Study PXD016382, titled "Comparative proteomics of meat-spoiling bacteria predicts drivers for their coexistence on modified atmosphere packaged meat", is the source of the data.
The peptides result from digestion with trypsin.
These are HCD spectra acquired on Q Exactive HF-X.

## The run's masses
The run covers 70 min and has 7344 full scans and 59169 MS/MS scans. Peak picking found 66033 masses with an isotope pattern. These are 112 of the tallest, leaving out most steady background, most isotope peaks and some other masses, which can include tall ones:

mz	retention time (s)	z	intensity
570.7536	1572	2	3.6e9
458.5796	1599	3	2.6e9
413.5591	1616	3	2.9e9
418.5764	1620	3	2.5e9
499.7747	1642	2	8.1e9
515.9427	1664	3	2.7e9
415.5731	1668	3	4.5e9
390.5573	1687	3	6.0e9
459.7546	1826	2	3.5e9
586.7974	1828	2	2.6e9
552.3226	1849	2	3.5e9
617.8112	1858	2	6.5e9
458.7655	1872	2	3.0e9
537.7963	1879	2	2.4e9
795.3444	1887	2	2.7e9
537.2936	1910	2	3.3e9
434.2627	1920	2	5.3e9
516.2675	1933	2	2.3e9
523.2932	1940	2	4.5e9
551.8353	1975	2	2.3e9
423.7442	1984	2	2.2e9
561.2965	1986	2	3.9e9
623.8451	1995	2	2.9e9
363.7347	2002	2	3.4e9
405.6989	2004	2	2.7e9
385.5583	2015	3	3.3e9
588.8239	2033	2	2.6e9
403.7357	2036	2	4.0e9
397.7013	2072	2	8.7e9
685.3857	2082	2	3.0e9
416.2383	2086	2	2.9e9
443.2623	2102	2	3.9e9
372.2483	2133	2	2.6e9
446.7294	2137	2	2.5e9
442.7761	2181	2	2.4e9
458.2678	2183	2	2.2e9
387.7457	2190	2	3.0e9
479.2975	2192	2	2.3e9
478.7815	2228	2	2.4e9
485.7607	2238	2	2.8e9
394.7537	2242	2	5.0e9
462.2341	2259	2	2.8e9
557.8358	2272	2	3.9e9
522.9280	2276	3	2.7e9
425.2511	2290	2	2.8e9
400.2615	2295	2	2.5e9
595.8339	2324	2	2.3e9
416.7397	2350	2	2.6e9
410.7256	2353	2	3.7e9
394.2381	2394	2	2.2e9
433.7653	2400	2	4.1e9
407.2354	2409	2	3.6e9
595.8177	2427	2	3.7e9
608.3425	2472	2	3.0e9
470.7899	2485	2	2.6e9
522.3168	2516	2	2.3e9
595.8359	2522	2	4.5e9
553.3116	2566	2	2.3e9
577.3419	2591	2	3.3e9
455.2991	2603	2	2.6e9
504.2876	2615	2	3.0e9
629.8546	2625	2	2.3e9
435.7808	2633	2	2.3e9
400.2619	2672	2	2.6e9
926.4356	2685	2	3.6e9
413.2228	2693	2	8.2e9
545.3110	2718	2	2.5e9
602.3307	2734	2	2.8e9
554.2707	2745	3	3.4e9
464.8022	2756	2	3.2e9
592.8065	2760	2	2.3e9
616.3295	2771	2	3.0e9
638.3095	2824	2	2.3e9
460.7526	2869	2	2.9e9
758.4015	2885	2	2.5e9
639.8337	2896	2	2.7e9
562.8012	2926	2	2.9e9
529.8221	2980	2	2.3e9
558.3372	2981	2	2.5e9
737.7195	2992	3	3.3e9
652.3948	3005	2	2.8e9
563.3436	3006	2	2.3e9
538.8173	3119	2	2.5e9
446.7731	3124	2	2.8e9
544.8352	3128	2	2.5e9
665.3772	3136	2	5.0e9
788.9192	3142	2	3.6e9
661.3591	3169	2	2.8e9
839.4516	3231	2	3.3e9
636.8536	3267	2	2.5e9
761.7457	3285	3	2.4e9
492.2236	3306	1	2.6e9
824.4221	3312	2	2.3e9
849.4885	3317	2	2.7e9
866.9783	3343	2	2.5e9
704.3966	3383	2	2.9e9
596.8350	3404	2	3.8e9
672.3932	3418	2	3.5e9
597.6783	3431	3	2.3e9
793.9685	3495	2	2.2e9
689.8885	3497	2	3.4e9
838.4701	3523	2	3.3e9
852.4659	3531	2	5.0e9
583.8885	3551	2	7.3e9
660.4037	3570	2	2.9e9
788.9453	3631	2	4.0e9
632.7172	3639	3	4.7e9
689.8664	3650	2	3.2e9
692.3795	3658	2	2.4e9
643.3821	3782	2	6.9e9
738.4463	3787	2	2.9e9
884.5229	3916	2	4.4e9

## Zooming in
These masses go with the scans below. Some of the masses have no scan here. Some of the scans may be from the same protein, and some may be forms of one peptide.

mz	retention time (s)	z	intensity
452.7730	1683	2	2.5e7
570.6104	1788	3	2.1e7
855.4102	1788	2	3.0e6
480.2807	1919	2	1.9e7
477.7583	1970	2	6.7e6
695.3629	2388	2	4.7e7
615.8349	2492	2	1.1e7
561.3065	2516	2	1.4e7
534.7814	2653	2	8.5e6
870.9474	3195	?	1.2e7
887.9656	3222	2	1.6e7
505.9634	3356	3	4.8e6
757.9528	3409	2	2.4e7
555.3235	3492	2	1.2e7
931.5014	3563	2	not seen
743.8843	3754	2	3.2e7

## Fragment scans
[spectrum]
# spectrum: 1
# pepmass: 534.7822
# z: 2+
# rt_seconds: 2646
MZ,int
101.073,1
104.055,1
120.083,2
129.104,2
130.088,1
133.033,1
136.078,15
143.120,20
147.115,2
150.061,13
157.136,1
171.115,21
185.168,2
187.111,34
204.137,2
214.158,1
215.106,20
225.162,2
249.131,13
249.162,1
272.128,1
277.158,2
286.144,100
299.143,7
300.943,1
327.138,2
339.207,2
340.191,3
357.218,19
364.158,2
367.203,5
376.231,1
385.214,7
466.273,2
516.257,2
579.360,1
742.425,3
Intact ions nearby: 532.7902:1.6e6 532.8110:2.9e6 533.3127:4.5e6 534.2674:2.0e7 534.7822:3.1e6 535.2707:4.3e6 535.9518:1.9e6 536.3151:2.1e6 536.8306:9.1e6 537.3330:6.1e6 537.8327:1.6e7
Peptide candidates:
1. YYYIVYGK, probability 0.99
Source protein: GW domain-containing protein (BTBSAS_20132, A0A2X0S6A5)
Fragment ions:
129.104  y1-H2O+
130.088  y1-NH3+
136.078  immonium Y
147.115  y1+
187.111  y2-NH3+
204.137  y2+
299.143  a2+
327.138  b2+
367.203  y3+
376.231  int(YIV)
466.273  y4+
579.360  y5+
742.425  y6+

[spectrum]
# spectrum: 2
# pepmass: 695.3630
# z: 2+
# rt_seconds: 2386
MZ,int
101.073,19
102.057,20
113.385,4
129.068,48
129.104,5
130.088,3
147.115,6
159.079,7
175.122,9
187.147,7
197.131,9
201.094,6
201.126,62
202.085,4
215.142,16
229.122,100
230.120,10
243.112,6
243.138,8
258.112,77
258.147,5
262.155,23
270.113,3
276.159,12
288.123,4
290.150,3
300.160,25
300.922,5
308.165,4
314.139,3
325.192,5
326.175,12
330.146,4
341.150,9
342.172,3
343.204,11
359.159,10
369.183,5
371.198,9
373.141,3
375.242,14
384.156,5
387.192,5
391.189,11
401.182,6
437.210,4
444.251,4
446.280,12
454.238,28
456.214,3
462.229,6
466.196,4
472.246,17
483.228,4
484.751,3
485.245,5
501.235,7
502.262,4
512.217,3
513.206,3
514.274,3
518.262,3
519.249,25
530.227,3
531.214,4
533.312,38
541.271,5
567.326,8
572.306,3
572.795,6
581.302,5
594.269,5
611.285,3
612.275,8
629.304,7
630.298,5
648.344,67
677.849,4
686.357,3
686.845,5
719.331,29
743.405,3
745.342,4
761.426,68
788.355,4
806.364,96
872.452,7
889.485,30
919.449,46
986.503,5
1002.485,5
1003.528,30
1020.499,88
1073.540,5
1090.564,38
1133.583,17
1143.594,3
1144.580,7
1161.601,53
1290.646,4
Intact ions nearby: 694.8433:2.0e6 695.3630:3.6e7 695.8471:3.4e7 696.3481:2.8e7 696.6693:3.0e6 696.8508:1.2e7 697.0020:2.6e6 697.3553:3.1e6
Peptide candidates:
1. VEASNQLDSALSR, probability 0.99
Source protein: LemA family protein (lemA, A0A1D2KQS5)
Fragment ions:
101.073  immonium Q
102.057  immonium E
175.122  y1+
201.126  a2+
229.122  b2+
262.155  y2+
270.113  int(EAS-H2O)
288.123  int(EAS)
300.160  b3+
330.146  int(SNQ)
369.183  b4-H2O+
375.242  y3+
387.192  b4+
401.182  int(ASNQ)
446.280  y4+
483.228  b5-H2O+
501.235  b5+
533.312  y5+
572.795  y11-NH3++
581.302  y11++
611.285  b6-H2O+
612.275  b6-NH3+
629.304  b6+
648.344  y6+
686.357  parent-H2O++
686.845  parent-NH3++
761.426  y7+
872.452  y8-NH3+
889.485  y8+
986.503  y9-NH3+
1003.528  y9+
1073.540  y10-NH3+
1090.564  y10+
1143.594  y11-H2O+
1144.580  y11-NH3+
1161.601  y11+
1290.646  y12+
Probable second peptide in the scan: GAEITISAEGADEK (2+), giving b2+ 129.068, y1+ 147.115, b3+ 258.112, y2+ 276.159, b4+ 371.198, y3+ 391.189, y4+ 462.229, b5+ 472.246, y5+ 519.249, y7+ 719.331, b8+ 743.405, y8+ 806.364, y9+ 919.449, y10+ 1020.499, y11+ 1133.583

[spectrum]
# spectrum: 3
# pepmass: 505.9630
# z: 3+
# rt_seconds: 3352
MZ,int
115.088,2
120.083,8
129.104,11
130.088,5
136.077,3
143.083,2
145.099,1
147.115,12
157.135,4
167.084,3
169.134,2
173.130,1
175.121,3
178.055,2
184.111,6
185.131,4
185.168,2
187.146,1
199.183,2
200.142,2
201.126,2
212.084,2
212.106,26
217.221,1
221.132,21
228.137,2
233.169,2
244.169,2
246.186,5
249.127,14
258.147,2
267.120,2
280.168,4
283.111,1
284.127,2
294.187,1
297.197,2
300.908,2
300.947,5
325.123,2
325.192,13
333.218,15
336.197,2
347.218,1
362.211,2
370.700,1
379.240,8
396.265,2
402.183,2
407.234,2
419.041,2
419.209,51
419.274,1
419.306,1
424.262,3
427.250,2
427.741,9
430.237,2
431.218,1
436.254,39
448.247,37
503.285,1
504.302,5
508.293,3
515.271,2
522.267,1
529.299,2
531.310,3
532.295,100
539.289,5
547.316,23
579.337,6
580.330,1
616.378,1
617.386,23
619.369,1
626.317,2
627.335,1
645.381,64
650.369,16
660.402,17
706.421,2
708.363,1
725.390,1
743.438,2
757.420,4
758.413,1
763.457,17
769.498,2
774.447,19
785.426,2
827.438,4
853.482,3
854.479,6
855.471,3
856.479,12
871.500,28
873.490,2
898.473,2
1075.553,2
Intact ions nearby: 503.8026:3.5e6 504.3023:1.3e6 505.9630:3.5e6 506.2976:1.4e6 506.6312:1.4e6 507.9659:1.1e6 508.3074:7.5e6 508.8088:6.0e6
Peptide candidates:
1. RFDLIPNLVN(+0.98)SVK, probability 0.99
Source protein: LemA family protein (lemA, A0A1D2KQS5)
Fragment ions:
120.083  immonium F
129.104  y1-H2O+
130.088  y1-NH3+
147.115  y1+
184.111  int(PN-CO)
200.142  int(NL-CO)
212.106  int(PN)
228.137  int(NL)
246.186  y2+
325.192  int(IPN)
333.218  y3+
402.183  b3-NH3+
419.209  b3+
424.262  int(PNLV)
427.250  y8-H2O++
427.741  y8-NH3++
430.237  y4-H2O+
431.218  y4-NH3+
436.254  y8++
448.247  y4+
504.302  a4+
515.271  b4-NH3+
532.295  b4+
539.289  int(PNLVN(+0.98))
547.316  y5+
617.386  a5+
627.335  b11-NH3++
645.381  b5+
660.402  y6+
757.420  y7-NH3+
774.447  y7+
853.482  y8-H2O+
854.479  y8-NH3+
856.479  b7+
871.500  y8+

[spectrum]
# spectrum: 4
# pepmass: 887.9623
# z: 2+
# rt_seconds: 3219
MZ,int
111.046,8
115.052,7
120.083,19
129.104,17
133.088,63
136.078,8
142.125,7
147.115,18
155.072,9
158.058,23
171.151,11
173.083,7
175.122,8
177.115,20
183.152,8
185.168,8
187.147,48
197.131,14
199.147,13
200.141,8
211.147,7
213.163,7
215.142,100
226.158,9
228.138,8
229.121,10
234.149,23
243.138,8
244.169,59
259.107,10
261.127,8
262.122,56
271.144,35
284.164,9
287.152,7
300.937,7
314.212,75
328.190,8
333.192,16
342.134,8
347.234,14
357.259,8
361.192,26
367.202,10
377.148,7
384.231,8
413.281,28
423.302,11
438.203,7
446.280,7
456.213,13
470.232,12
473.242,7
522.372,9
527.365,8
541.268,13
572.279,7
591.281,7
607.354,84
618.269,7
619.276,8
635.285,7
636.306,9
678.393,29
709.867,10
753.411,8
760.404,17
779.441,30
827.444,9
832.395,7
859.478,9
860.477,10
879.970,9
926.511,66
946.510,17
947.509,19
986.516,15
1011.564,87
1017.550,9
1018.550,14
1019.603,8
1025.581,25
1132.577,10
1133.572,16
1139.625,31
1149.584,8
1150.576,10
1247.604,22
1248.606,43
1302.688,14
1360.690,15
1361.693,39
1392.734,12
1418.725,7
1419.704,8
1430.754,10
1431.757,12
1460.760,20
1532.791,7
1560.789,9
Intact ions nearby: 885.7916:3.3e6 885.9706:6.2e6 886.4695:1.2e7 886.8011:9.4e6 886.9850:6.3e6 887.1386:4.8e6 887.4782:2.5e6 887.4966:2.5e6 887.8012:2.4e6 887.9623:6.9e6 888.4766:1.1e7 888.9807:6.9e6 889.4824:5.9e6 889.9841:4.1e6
Peptide candidates:
1. LTSGNYNVFTAPYLSK, probability 0.90
Source protein: GW domain-containing protein (BTBSAS_20132, A0A2X0S6A5)
Fragment ions:
120.083  immonium F
129.104  y1-H2O+
136.078  immonium Y
147.115  y1+
187.147  a2+
197.131  b2-H2O+
215.142  b2+
234.149  y2+
259.107  int(SGN)
284.164  b3-H2O+
347.234  y3+
361.192  int(NVF)
456.213  b5-NH3+
473.242  b5+
607.354  y5+
619.276  b6-NH3+
636.306  b6+
678.393  y6+
779.441  y7+
832.395  b8-NH3+
926.511  y8+
1025.581  y9+
1139.625  y10+
1150.576  b11-H2O+
1248.606  b12-NH3+
1302.688  y11+
1560.789  y14+
Probable second peptide in the scan: TLVVIDDASVNAEISAR (2+), giving y1+ 175.122, b3+ 314.212, y3+ 333.192, b4+ 413.281, y4+ 446.280, y7+ 760.404, y8+ 859.478, y9+ 946.510, y10+ 1017.550, y11+ 1132.577, y12+ 1247.604, y13+ 1360.690

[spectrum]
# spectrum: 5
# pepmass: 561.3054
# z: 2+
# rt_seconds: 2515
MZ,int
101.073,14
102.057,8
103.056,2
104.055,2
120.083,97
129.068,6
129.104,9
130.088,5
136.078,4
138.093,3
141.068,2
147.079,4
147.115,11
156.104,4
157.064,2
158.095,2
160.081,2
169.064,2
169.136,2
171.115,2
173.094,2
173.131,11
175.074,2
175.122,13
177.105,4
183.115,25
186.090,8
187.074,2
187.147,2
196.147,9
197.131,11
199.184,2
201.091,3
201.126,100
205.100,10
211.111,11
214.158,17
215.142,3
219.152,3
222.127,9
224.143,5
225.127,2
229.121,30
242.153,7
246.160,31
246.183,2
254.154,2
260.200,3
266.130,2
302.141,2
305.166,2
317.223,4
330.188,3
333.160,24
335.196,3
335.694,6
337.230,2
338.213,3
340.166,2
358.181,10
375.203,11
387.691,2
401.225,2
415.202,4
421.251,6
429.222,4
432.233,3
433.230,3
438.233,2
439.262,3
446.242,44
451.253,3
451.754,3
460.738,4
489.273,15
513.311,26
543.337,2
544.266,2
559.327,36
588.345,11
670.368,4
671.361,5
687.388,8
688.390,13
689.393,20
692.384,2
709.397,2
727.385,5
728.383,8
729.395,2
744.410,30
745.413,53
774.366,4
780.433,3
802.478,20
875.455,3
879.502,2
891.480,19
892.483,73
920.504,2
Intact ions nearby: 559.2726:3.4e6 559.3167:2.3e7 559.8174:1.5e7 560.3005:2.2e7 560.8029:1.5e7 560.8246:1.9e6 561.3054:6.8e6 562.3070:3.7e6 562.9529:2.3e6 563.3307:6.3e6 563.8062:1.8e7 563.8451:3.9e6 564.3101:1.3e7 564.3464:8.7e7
Peptide candidates:
1. EVFGQIAEAR picked at isotope +2, probability 0.99
Source protein: LemA family protein (lemA, A0A1D2KQS5)
Fragment ions:
101.073  immonium Q
102.057  a1+
120.083  immonium F
158.095  y1-NH3+
173.094  int(AE-CO)
175.122  y1+
177.105  int(FG-CO)
186.090  int(GQ)
201.091  int(AE)
201.126  a2+
205.100  int(FG)
211.111  b2-H2O+
214.158  int(QI-CO)
229.121  b2+
242.153  int(QI)
246.160  y2+
333.160  int(FGQ)
335.196  y6-H2O++
335.694  y6-H2O++ iso1
358.181  b3-H2O+
375.203  y3+
415.202  b4-H2O+
432.233  int(VFGQ)
446.242  y4+
559.327  y5+
687.388  y6+
688.390  y6+ iso1
689.393  y6+ iso2
727.385  b7-H2O+
728.383  b7-H2O+ iso1
744.410  y7+
745.413  y7+ iso1
891.480  y8+
892.483  y8+ iso1

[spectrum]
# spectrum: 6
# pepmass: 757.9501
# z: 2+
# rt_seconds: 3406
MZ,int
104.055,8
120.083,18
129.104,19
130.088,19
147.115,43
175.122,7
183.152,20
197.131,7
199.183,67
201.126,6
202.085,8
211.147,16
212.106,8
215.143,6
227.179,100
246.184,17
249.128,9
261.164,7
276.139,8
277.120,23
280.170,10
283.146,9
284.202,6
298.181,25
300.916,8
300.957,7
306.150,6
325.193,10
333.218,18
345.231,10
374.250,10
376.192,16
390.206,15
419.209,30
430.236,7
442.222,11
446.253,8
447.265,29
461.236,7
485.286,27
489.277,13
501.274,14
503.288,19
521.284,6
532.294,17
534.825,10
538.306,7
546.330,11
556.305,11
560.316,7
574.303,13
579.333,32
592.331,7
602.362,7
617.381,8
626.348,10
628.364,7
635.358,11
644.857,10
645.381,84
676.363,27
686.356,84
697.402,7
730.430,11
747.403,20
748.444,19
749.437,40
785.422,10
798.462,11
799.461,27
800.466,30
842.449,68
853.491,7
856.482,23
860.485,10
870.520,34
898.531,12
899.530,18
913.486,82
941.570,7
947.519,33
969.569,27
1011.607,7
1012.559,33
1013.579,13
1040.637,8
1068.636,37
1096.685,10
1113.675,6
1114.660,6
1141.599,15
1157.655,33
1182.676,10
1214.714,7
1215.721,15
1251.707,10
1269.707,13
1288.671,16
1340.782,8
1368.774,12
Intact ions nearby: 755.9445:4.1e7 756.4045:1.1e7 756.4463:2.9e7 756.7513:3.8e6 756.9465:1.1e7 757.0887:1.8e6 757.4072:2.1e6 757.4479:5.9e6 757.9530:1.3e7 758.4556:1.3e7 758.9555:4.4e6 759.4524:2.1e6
Compared with scan 3, this peptide measures about 0.98 Da lighter. Shared peaks include scan 3's b3+, b4+, b5+, b7+, y1+, y2+ and y3+. Shifted by that mass: that scan's y4+ to 447.265, y5+ to 546.330, y8+ to 870.520.
Peptide candidates:
1. RFDLIPNLVNSVK, probability 0.99
Source protein: LemA family protein (lemA, A0A1D2KQS5)
Fragment ions:
120.083  immonium F
129.104  y1-H2O+
130.088  y1-NH3+
147.115  y1+
246.184  y2+
325.193  int(IPN)
333.218  y3+
376.192  int(FDL)
419.209  b3+
430.236  y4-NH3+
447.265  y4+
485.286  b8++
489.277  int(FDLI)
532.294  b4+
534.825  b9++
538.306  int(PNLVN)
546.330  y5+
617.381  a5+
626.348  b11-H2O++
628.364  b5-NH3+
635.358  b11++
645.381  b5+
749.437  parent-NH3++
853.491  y8-NH3+
856.482  b7+
870.520  y8+
941.570  a8+
969.569  b8+
1040.637  a9+
1068.636  b9+
1096.685  y10+
1182.676  b10+
1251.707  b11-H2O+
1269.707  b11+
1340.782  y12-H2O+
1368.774  b12+
Probable second peptide in the scan: ILFEVAGVPEDVAR (2+), giving y1+ 175.122, b2+ 227.179, y3+ 345.231, b3+ 374.250, b5+ 602.362, y6+ 686.356, y7+ 785.422, y8+ 842.449, y9+ 913.486, y10+ 1012.559, y11+ 1141.599, y12+ 1288.671

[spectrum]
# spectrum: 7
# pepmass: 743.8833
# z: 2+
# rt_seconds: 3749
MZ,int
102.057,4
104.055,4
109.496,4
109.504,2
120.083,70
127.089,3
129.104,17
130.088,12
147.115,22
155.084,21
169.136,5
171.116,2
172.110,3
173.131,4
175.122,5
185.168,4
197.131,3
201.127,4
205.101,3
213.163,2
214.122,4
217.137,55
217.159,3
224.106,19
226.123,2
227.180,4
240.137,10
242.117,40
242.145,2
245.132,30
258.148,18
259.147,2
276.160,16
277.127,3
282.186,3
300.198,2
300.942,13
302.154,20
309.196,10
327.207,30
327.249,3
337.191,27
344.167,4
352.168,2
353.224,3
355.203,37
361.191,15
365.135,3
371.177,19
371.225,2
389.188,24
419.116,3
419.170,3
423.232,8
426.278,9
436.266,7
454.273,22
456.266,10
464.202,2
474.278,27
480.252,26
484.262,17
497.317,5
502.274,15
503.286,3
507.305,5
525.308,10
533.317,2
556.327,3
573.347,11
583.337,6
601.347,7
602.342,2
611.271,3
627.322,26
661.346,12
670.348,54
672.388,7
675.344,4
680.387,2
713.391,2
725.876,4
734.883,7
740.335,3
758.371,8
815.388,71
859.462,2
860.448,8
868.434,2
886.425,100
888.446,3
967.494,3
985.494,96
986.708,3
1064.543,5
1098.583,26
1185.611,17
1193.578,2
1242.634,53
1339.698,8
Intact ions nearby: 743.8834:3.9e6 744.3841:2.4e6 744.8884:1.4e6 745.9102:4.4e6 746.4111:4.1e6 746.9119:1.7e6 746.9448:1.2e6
Peptide candidates:
1. FPGSIVAGMFGFEK, probability 0.99
Source protein: LemA family protein (lemA, A0A1D2KQS5)
Fragment ions:
102.057  immonium E
104.055  immonium M
120.083  immonium F
127.089  int(PG-CO)
129.104  y1-H2O+
130.088  y1-NH3+
147.115  y1+
155.084  int(PG)
171.116  int(VA)
173.131  int(SI-CO)
185.168  int(IV-CO)
201.127  int(SI)
205.101  int(FG)
213.163  int(IV)
217.137  a2+
224.106  int(PGS-H2O)
242.117  int(PGS)
245.132  b2+
258.148  y2-H2O+
276.160  y2+
282.186  int(SIV-H2O)
300.198  int(SIV)
302.154  b3+
352.168  int(FGF)
355.203  int(PGSI)
361.191  a4+
371.177  b4-H2O+
389.188  b4+
423.232  y3+
454.273  int(PGSIV)
474.278  a5+
480.252  y4+
484.262  b5-H2O+
502.274  b5+
525.308  int(PGSIVA)
573.347  a6+
583.337  b6-H2O+
601.347  b6+
627.322  y5+
661.346  y13-H2O++
670.348  y13++
672.388  b7+
734.883  parent-H2O++
758.371  y6+
815.388  y7+
860.448  b9+
886.425  y8+
967.494  y9-H2O+
985.494  y9+
1064.543  b11+
1098.583  y10+
1185.611  y11+
1242.634  y12+
1339.698  y13+

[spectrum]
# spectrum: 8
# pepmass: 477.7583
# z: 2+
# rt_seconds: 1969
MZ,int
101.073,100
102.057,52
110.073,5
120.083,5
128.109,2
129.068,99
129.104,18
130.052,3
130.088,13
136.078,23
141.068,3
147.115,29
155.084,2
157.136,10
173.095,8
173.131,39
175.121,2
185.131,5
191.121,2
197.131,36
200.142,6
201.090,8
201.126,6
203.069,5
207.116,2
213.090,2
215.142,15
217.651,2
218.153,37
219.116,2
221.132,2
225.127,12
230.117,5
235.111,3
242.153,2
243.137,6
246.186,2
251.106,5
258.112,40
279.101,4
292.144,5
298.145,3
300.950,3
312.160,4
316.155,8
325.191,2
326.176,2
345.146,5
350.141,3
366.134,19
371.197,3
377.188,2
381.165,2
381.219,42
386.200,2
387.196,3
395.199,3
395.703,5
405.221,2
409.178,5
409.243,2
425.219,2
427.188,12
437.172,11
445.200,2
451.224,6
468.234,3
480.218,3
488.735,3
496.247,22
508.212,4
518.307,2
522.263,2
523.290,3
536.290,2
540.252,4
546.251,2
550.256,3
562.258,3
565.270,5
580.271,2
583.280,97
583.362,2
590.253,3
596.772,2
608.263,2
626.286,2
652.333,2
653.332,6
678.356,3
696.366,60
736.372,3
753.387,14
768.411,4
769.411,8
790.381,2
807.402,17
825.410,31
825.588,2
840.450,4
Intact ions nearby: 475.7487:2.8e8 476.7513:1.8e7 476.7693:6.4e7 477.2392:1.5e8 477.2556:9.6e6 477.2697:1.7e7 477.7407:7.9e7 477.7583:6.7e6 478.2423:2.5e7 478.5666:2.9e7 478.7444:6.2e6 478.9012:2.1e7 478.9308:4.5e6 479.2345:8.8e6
Peptide candidates:
1. SITENYVK picked at isotope +1, probability 0.80
2. something unlisted, probability 0.20
Source protein: GW domain-containing protein (BTBSAS_20132, A0A2X0S6A5), if the peptide is right
Fragment ions:
102.057  immonium E
129.104  y1-H2O+
130.088  y1-NH3+
136.078  immonium Y
147.115  y1+
173.131  a2+
201.126  b2+
246.186  y2+
377.188  y6++
409.243  y3+
425.219  y7-NH3++
523.290  y4+
652.333  y5+
653.332  y5+ iso1
736.372  y6-NH3+
753.387  y6+
790.381  b7-NH3+
807.402  b7+

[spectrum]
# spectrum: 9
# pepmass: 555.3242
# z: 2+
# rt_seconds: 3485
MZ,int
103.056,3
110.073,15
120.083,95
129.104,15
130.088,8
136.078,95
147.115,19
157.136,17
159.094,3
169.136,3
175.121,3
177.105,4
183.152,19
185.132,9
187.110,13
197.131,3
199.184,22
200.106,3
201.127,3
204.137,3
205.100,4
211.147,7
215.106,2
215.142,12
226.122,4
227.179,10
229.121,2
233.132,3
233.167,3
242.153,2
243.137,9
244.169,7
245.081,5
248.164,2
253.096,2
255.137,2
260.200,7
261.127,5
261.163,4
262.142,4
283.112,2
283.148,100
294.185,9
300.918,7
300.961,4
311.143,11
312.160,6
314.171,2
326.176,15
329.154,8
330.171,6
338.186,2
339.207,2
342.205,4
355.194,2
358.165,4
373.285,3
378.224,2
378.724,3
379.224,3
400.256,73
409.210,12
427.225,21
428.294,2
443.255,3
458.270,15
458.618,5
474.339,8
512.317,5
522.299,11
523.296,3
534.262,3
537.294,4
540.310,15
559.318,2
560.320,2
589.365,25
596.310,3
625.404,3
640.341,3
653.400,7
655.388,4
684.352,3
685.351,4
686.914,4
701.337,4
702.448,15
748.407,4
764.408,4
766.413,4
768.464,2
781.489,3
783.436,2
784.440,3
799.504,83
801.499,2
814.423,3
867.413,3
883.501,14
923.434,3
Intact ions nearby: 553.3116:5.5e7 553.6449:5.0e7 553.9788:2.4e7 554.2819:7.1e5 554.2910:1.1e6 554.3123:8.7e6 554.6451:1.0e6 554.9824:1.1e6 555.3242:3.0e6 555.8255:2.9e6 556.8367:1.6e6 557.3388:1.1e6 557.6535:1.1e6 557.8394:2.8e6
Peptide candidates:
1. YFPIDTILK, probability 0.98
Source protein: GW domain-containing protein (BTBSAS_20132, A0A2X0S6A5)
Fragment ions:
120.083  immonium F
129.104  y1-H2O+
130.088  y1-NH3+
136.078  immonium Y
147.115  y1+
183.152  int(PI-CO)
197.131  int(TI-H2O)
199.184  int(IL-CO)
201.127  int(ID-CO)
211.147  int(PI)
215.142  int(TI)
227.179  int(IL)
229.121  int(ID)
260.200  y2+
283.148  a2+
311.143  b2+
312.160  int(IDT-H2O)
326.176  int(PID)
330.171  int(IDT)
373.285  y3+
400.256  y7++
427.225  int(PIDT)
443.255  int(IDTI)
474.339  y4+
540.310  int(PIDTI)
589.365  y5+
653.400  int(PIDTIL)
702.448  y6+
781.489  y7-H2O+
799.504  y7+

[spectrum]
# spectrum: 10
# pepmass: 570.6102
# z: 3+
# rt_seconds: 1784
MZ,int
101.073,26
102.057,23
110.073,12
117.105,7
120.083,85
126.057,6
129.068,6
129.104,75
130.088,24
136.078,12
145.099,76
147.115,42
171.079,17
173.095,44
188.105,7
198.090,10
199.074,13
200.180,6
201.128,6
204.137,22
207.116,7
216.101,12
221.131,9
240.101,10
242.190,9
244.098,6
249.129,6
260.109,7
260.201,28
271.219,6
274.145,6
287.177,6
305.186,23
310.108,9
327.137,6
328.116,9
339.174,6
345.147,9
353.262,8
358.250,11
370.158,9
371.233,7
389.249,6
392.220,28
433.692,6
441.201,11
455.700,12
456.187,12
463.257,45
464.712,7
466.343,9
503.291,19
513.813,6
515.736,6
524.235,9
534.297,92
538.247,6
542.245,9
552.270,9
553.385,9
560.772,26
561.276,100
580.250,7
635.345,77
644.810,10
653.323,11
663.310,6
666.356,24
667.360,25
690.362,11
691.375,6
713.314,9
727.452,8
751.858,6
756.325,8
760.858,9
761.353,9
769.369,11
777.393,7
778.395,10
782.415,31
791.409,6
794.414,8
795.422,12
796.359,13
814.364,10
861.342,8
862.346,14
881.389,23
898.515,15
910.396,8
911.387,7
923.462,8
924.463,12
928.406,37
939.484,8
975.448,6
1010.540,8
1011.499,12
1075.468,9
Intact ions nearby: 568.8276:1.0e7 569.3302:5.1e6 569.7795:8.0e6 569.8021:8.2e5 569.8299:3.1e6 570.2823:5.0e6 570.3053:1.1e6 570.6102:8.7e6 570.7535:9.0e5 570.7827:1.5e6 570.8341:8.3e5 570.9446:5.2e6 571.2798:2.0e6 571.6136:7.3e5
Peptide candidates:
1. TATMHGNTNFTAASTGK, probability 0.99
Source protein: GW domain-containing protein (BTBSAS_20132, A0A2X0S6A5)
Fragment ions:
110.073  immonium H
120.083  immonium F
129.104  y1-H2O+
130.088  y1-NH3+
145.099  a2+
147.115  y1+
173.095  b2+
204.137  y2+
221.131  int(FT-CO)
249.129  int(FT)
274.145  b3+
287.177  y3-H2O+
305.186  y3+
370.158  int(TMH)
392.220  y4+
441.201  int(ATMH)
455.700  b9-H2O++
463.257  y5+
464.712  b9++
524.235  b5-H2O+
534.297  y6+
538.247  b10++
542.245  b5+
580.250  b11-NH3++
635.345  y7+
644.810  y13-NH3++
653.323  y13++
713.314  b7+
760.858  y15-NH3++
761.353  y15-NH3++ iso1
769.369  y15++
782.415  y8+
796.359  b8-H2O+
814.364  b8+
910.396  b9-H2O+
911.387  b9-NH3+
928.406  b9+
Probable second peptide in the scan: QSEQYNELK (2+), giving b2+ 216.101, y2+ 260.201, b3+ 345.147, y4+ 503.291, y5+ 666.356, y6+ 794.414, y7+ 923.462

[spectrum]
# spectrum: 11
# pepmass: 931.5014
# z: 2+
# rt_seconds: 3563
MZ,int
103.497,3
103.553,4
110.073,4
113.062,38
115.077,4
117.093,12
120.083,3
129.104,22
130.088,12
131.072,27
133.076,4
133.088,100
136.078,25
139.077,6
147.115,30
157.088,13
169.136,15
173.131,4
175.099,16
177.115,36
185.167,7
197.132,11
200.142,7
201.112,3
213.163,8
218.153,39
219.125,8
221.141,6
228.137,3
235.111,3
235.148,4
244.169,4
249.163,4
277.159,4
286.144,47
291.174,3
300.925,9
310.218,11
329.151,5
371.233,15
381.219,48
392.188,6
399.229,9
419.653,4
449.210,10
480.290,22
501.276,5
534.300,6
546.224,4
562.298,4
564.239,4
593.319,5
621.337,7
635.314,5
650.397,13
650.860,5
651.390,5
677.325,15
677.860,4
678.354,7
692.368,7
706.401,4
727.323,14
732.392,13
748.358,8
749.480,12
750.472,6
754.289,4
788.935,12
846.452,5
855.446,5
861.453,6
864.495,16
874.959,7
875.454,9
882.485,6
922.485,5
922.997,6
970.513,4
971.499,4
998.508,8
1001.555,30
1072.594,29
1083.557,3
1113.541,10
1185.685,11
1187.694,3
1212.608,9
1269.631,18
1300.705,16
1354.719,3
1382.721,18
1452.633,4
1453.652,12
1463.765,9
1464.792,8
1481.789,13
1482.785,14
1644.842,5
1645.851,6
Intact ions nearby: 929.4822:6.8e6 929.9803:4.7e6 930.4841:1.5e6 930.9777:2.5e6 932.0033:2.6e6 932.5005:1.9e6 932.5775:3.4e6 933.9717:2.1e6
Peptide candidates:
1. IGDLYDLAHDVGIVYAK, probability 0.99
Source protein: GW domain-containing protein (BTBSAS_20132, A0A2X0S6A5)
Fragment ions:
110.073  immonium H
129.104  y1-H2O+
130.088  y1-NH3+
136.078  immonium Y
147.115  y1+
185.167  int(IV-CO)
200.142  y2-H2O+
213.163  int(IV)
218.153  y2+
235.111  int(YA)
249.163  int(LY-CO)
277.159  int(LY)
286.144  b3+
371.233  a4+
381.219  y3+
392.188  int(DLY)
399.229  b4+
449.210  int(GDLY)
480.290  y4+
501.276  y9++
534.300  a5+
562.298  b5+
635.314  b12++
650.397  y6+
650.860  y12++
677.325  b6+
732.392  y13++
788.935  y14++
846.452  y15++
861.453  b8+
864.495  y8+
874.959  y16++
875.454  y16++ iso1
922.997  parent-NH3++
970.513  a9+
998.508  b9+
1001.555  y9+
1072.594  y10+
1113.541  b10+
1185.685  y11+
1212.608  b11+
1269.631  b12+
1300.705  y12+
1354.719  a13+
1382.721  b13+
1463.765  y13+
1481.789  b14+
1482.785  b14+ iso1
1644.842  b15+
1645.851  b15+ iso1

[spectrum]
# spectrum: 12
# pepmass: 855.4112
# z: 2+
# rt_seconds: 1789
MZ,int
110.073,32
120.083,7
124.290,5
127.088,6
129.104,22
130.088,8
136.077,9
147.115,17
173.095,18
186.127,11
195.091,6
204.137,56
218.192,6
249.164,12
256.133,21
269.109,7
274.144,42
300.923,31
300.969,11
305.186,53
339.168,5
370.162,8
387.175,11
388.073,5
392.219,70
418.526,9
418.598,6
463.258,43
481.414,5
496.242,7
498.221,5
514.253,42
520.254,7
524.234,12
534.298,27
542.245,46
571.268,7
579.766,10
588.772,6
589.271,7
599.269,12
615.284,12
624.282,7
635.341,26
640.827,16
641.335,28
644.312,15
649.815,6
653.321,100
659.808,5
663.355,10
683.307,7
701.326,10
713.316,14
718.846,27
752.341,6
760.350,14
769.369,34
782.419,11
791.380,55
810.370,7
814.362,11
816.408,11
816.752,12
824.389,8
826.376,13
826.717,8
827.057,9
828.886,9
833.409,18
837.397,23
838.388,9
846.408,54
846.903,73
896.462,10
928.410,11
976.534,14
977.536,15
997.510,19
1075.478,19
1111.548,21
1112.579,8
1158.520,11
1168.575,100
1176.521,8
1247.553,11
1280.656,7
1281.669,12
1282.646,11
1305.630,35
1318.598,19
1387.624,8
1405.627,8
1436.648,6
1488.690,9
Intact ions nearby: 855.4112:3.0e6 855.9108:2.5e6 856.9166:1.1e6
Same neutral mass as scan 10, at another charge and at about the same time. Shared peaks include scan 10's y3+, y4+, y5+, y6+, y7+, y8+, y13++ and y15++.
Peptide candidates:
1. TATMHGNTNFTAASTGK, probability 0.99
Source protein: GW domain-containing protein (BTBSAS_20132, A0A2X0S6A5)
Fragment ions:
110.073  immonium H
120.083  immonium F
129.104  y1-H2O+
130.088  y1-NH3+
147.115  y1+
173.095  b2+
186.127  y2-H2O+
195.091  int(HG)
204.137  y2+
256.133  b3-H2O+
269.109  int(MH)
274.144  b3+
305.186  y3+
370.162  int(TMH)
387.175  b4-H2O+
392.219  y4+
463.258  y5+
514.253  a5+
524.234  b5-H2O+
534.298  y6+
542.245  b5+
579.766  b11-H2O++
588.772  b11++
589.271  b11++ iso1
599.269  b6+
615.284  b12-H2O++
624.282  b12++
635.341  y7+
644.312  y13-H2O++
653.321  y13++
659.808  b13++
713.316  b7+
718.846  y14++
760.350  y15-H2O++
769.369  y15++
782.419  y8+
814.362  b8+
846.408  parent-H2O++
846.903  parent-NH3++
896.462  y9+
928.410  b9+
997.510  y10+
1075.478  b10+
1111.548  y11+
1158.520  b11-H2O+
1168.575  y12+
1176.521  b11+
1247.553  b12+
1305.630  y13+
1318.598  b13+
1387.624  b14-H2O+
1405.627  b14+
1488.690  b15-H2O+

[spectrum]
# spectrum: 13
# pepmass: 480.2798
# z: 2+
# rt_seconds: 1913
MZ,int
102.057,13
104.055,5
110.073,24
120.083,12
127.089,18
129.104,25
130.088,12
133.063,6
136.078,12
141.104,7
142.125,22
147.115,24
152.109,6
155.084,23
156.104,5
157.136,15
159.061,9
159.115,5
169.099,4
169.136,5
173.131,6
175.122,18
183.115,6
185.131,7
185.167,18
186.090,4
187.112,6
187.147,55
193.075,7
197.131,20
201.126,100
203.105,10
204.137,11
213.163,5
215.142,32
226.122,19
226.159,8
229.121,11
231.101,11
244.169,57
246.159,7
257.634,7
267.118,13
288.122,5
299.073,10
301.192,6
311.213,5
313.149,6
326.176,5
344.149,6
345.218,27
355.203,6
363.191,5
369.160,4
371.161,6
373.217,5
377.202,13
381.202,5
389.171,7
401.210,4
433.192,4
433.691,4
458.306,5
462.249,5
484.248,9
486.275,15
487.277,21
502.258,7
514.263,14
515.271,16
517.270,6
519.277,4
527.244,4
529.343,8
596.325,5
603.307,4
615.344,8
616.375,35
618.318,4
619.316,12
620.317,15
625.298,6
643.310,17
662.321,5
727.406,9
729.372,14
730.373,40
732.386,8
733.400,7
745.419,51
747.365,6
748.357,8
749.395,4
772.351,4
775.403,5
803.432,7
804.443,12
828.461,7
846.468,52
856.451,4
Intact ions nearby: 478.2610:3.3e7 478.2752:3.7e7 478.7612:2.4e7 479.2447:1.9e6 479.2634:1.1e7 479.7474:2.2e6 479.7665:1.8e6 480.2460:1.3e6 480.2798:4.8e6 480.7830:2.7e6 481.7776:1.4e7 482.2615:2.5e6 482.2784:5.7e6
Peptide candidates:
1. ITESAITPK, probability 0.99
Source protein: GW domain-containing protein (BTBSAS_20132, A0A2X0S6A5)
Fragment ions:
102.057  immonium E
129.104  y1-H2O+
130.088  y1-NH3+
147.115  y1+
187.147  a2+
197.131  b2-H2O+
215.142  b2+
226.159  y2-H2O+
244.169  y2+
288.122  int(ESA)
326.176  b3-H2O+
345.218  y3+
373.217  y7++
389.171  int(TESA)
401.210  int(ESAI)
458.306  y4+
484.248  b5-H2O+
502.258  b5+
529.343  y5+
615.344  b6+
616.375  y6+
727.406  y7-H2O+
745.419  y7+
828.461  y8-H2O+
846.468  y8+

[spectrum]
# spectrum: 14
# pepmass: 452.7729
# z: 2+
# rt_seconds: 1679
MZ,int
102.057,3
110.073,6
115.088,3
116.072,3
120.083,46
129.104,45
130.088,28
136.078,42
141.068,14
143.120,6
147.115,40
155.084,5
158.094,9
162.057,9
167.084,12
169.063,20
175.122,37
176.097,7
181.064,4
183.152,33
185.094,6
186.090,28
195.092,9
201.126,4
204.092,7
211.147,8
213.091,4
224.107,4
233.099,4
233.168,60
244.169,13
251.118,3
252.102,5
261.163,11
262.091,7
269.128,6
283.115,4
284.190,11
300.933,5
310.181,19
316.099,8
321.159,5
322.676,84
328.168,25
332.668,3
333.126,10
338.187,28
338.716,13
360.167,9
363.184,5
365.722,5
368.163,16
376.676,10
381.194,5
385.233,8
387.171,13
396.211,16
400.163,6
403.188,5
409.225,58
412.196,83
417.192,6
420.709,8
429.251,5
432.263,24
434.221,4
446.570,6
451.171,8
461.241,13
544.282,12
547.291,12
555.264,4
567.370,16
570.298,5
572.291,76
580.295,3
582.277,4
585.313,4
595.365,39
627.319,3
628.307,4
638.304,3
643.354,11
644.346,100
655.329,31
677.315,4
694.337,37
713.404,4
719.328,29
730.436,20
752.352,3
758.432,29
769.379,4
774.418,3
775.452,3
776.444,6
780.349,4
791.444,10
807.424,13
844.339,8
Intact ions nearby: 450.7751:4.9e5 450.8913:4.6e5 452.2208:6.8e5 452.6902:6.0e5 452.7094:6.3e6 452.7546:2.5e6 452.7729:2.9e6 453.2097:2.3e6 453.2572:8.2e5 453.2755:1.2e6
Peptide candidates:
1. LDRPIYK, probability 0.90
Source protein: GW domain-containing protein (BTBSAS_20132, A0A2X0S6A5)
Fragment ions:
129.104  y1-H2O+
130.088  y1-NH3+
136.078  immonium Y
147.115  y1+
201.126  a2+
310.181  y2+
338.716  y5++
567.370  a5+
595.365  b5+
730.436  a6+
758.432  b6+
774.418  y6-NH3+
Probable second peptide in the scan: ANM(+15.99)YAYR (2+), giving y1+ 175.122, b2+ 186.090, b3+ 333.126, y2+ 338.187, y3+ 409.225, y4+ 572.291, y5+ 719.328

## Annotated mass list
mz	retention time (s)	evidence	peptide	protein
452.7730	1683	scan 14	LDRPIYK	GW domain-containing protein (A0A2X0S6A5)
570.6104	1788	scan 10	TATMHGNTNFTAASTGK	GW domain-containing protein (A0A2X0S6A5)
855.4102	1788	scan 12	TATMHGNTNFTAASTGK	GW domain-containing protein (A0A2X0S6A5)
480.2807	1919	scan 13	ITESAITPK	GW domain-containing protein (A0A2X0S6A5)
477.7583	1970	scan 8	SITENYVK picked at isotope +1 (uncertain)	GW domain-containing protein (A0A2X0S6A5), if the peptide is right
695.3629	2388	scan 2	VEASNQLDSALSR	lemA
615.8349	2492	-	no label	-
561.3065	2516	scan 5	EVFGQIAEAR picked at isotope +2	lemA
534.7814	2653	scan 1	YYYIVYGK	GW domain-containing protein (A0A2X0S6A5)
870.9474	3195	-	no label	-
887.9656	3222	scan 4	LTSGNYNVFTAPYLSK	GW domain-containing protein (A0A2X0S6A5)
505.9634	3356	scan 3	RFDLIPNLVN(+0.98)SVK	lemA
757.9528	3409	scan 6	RFDLIPNLVNSVK	lemA
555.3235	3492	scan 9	YFPIDTILK	GW domain-containing protein (A0A2X0S6A5)
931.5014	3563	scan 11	IGDLYDLAHDVGIVYAK	GW domain-containing protein (A0A2X0S6A5)
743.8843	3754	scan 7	FPGSIVAGMFGFEK	lemA

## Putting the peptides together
- Scans 1, 4, 9, 10, 11, 12, 13 and 14: 7 peptides of GW domain-containing protein (BTBSAS_20132, A0A2X0S6A5). These scans cover residues 92-99, 113-119, 127-142, 239-247, 299-315, 366-374 and 463-479 of its 509 residues. Scan 8 may belong here too.
- Scans 2, 3, 5, 6 and 7: 4 peptides of LemA family protein (lemA, A0A1D2KQS5). These scans cover residues 50-62, 70-79, 92-104 and 156-169 of its 188 residues.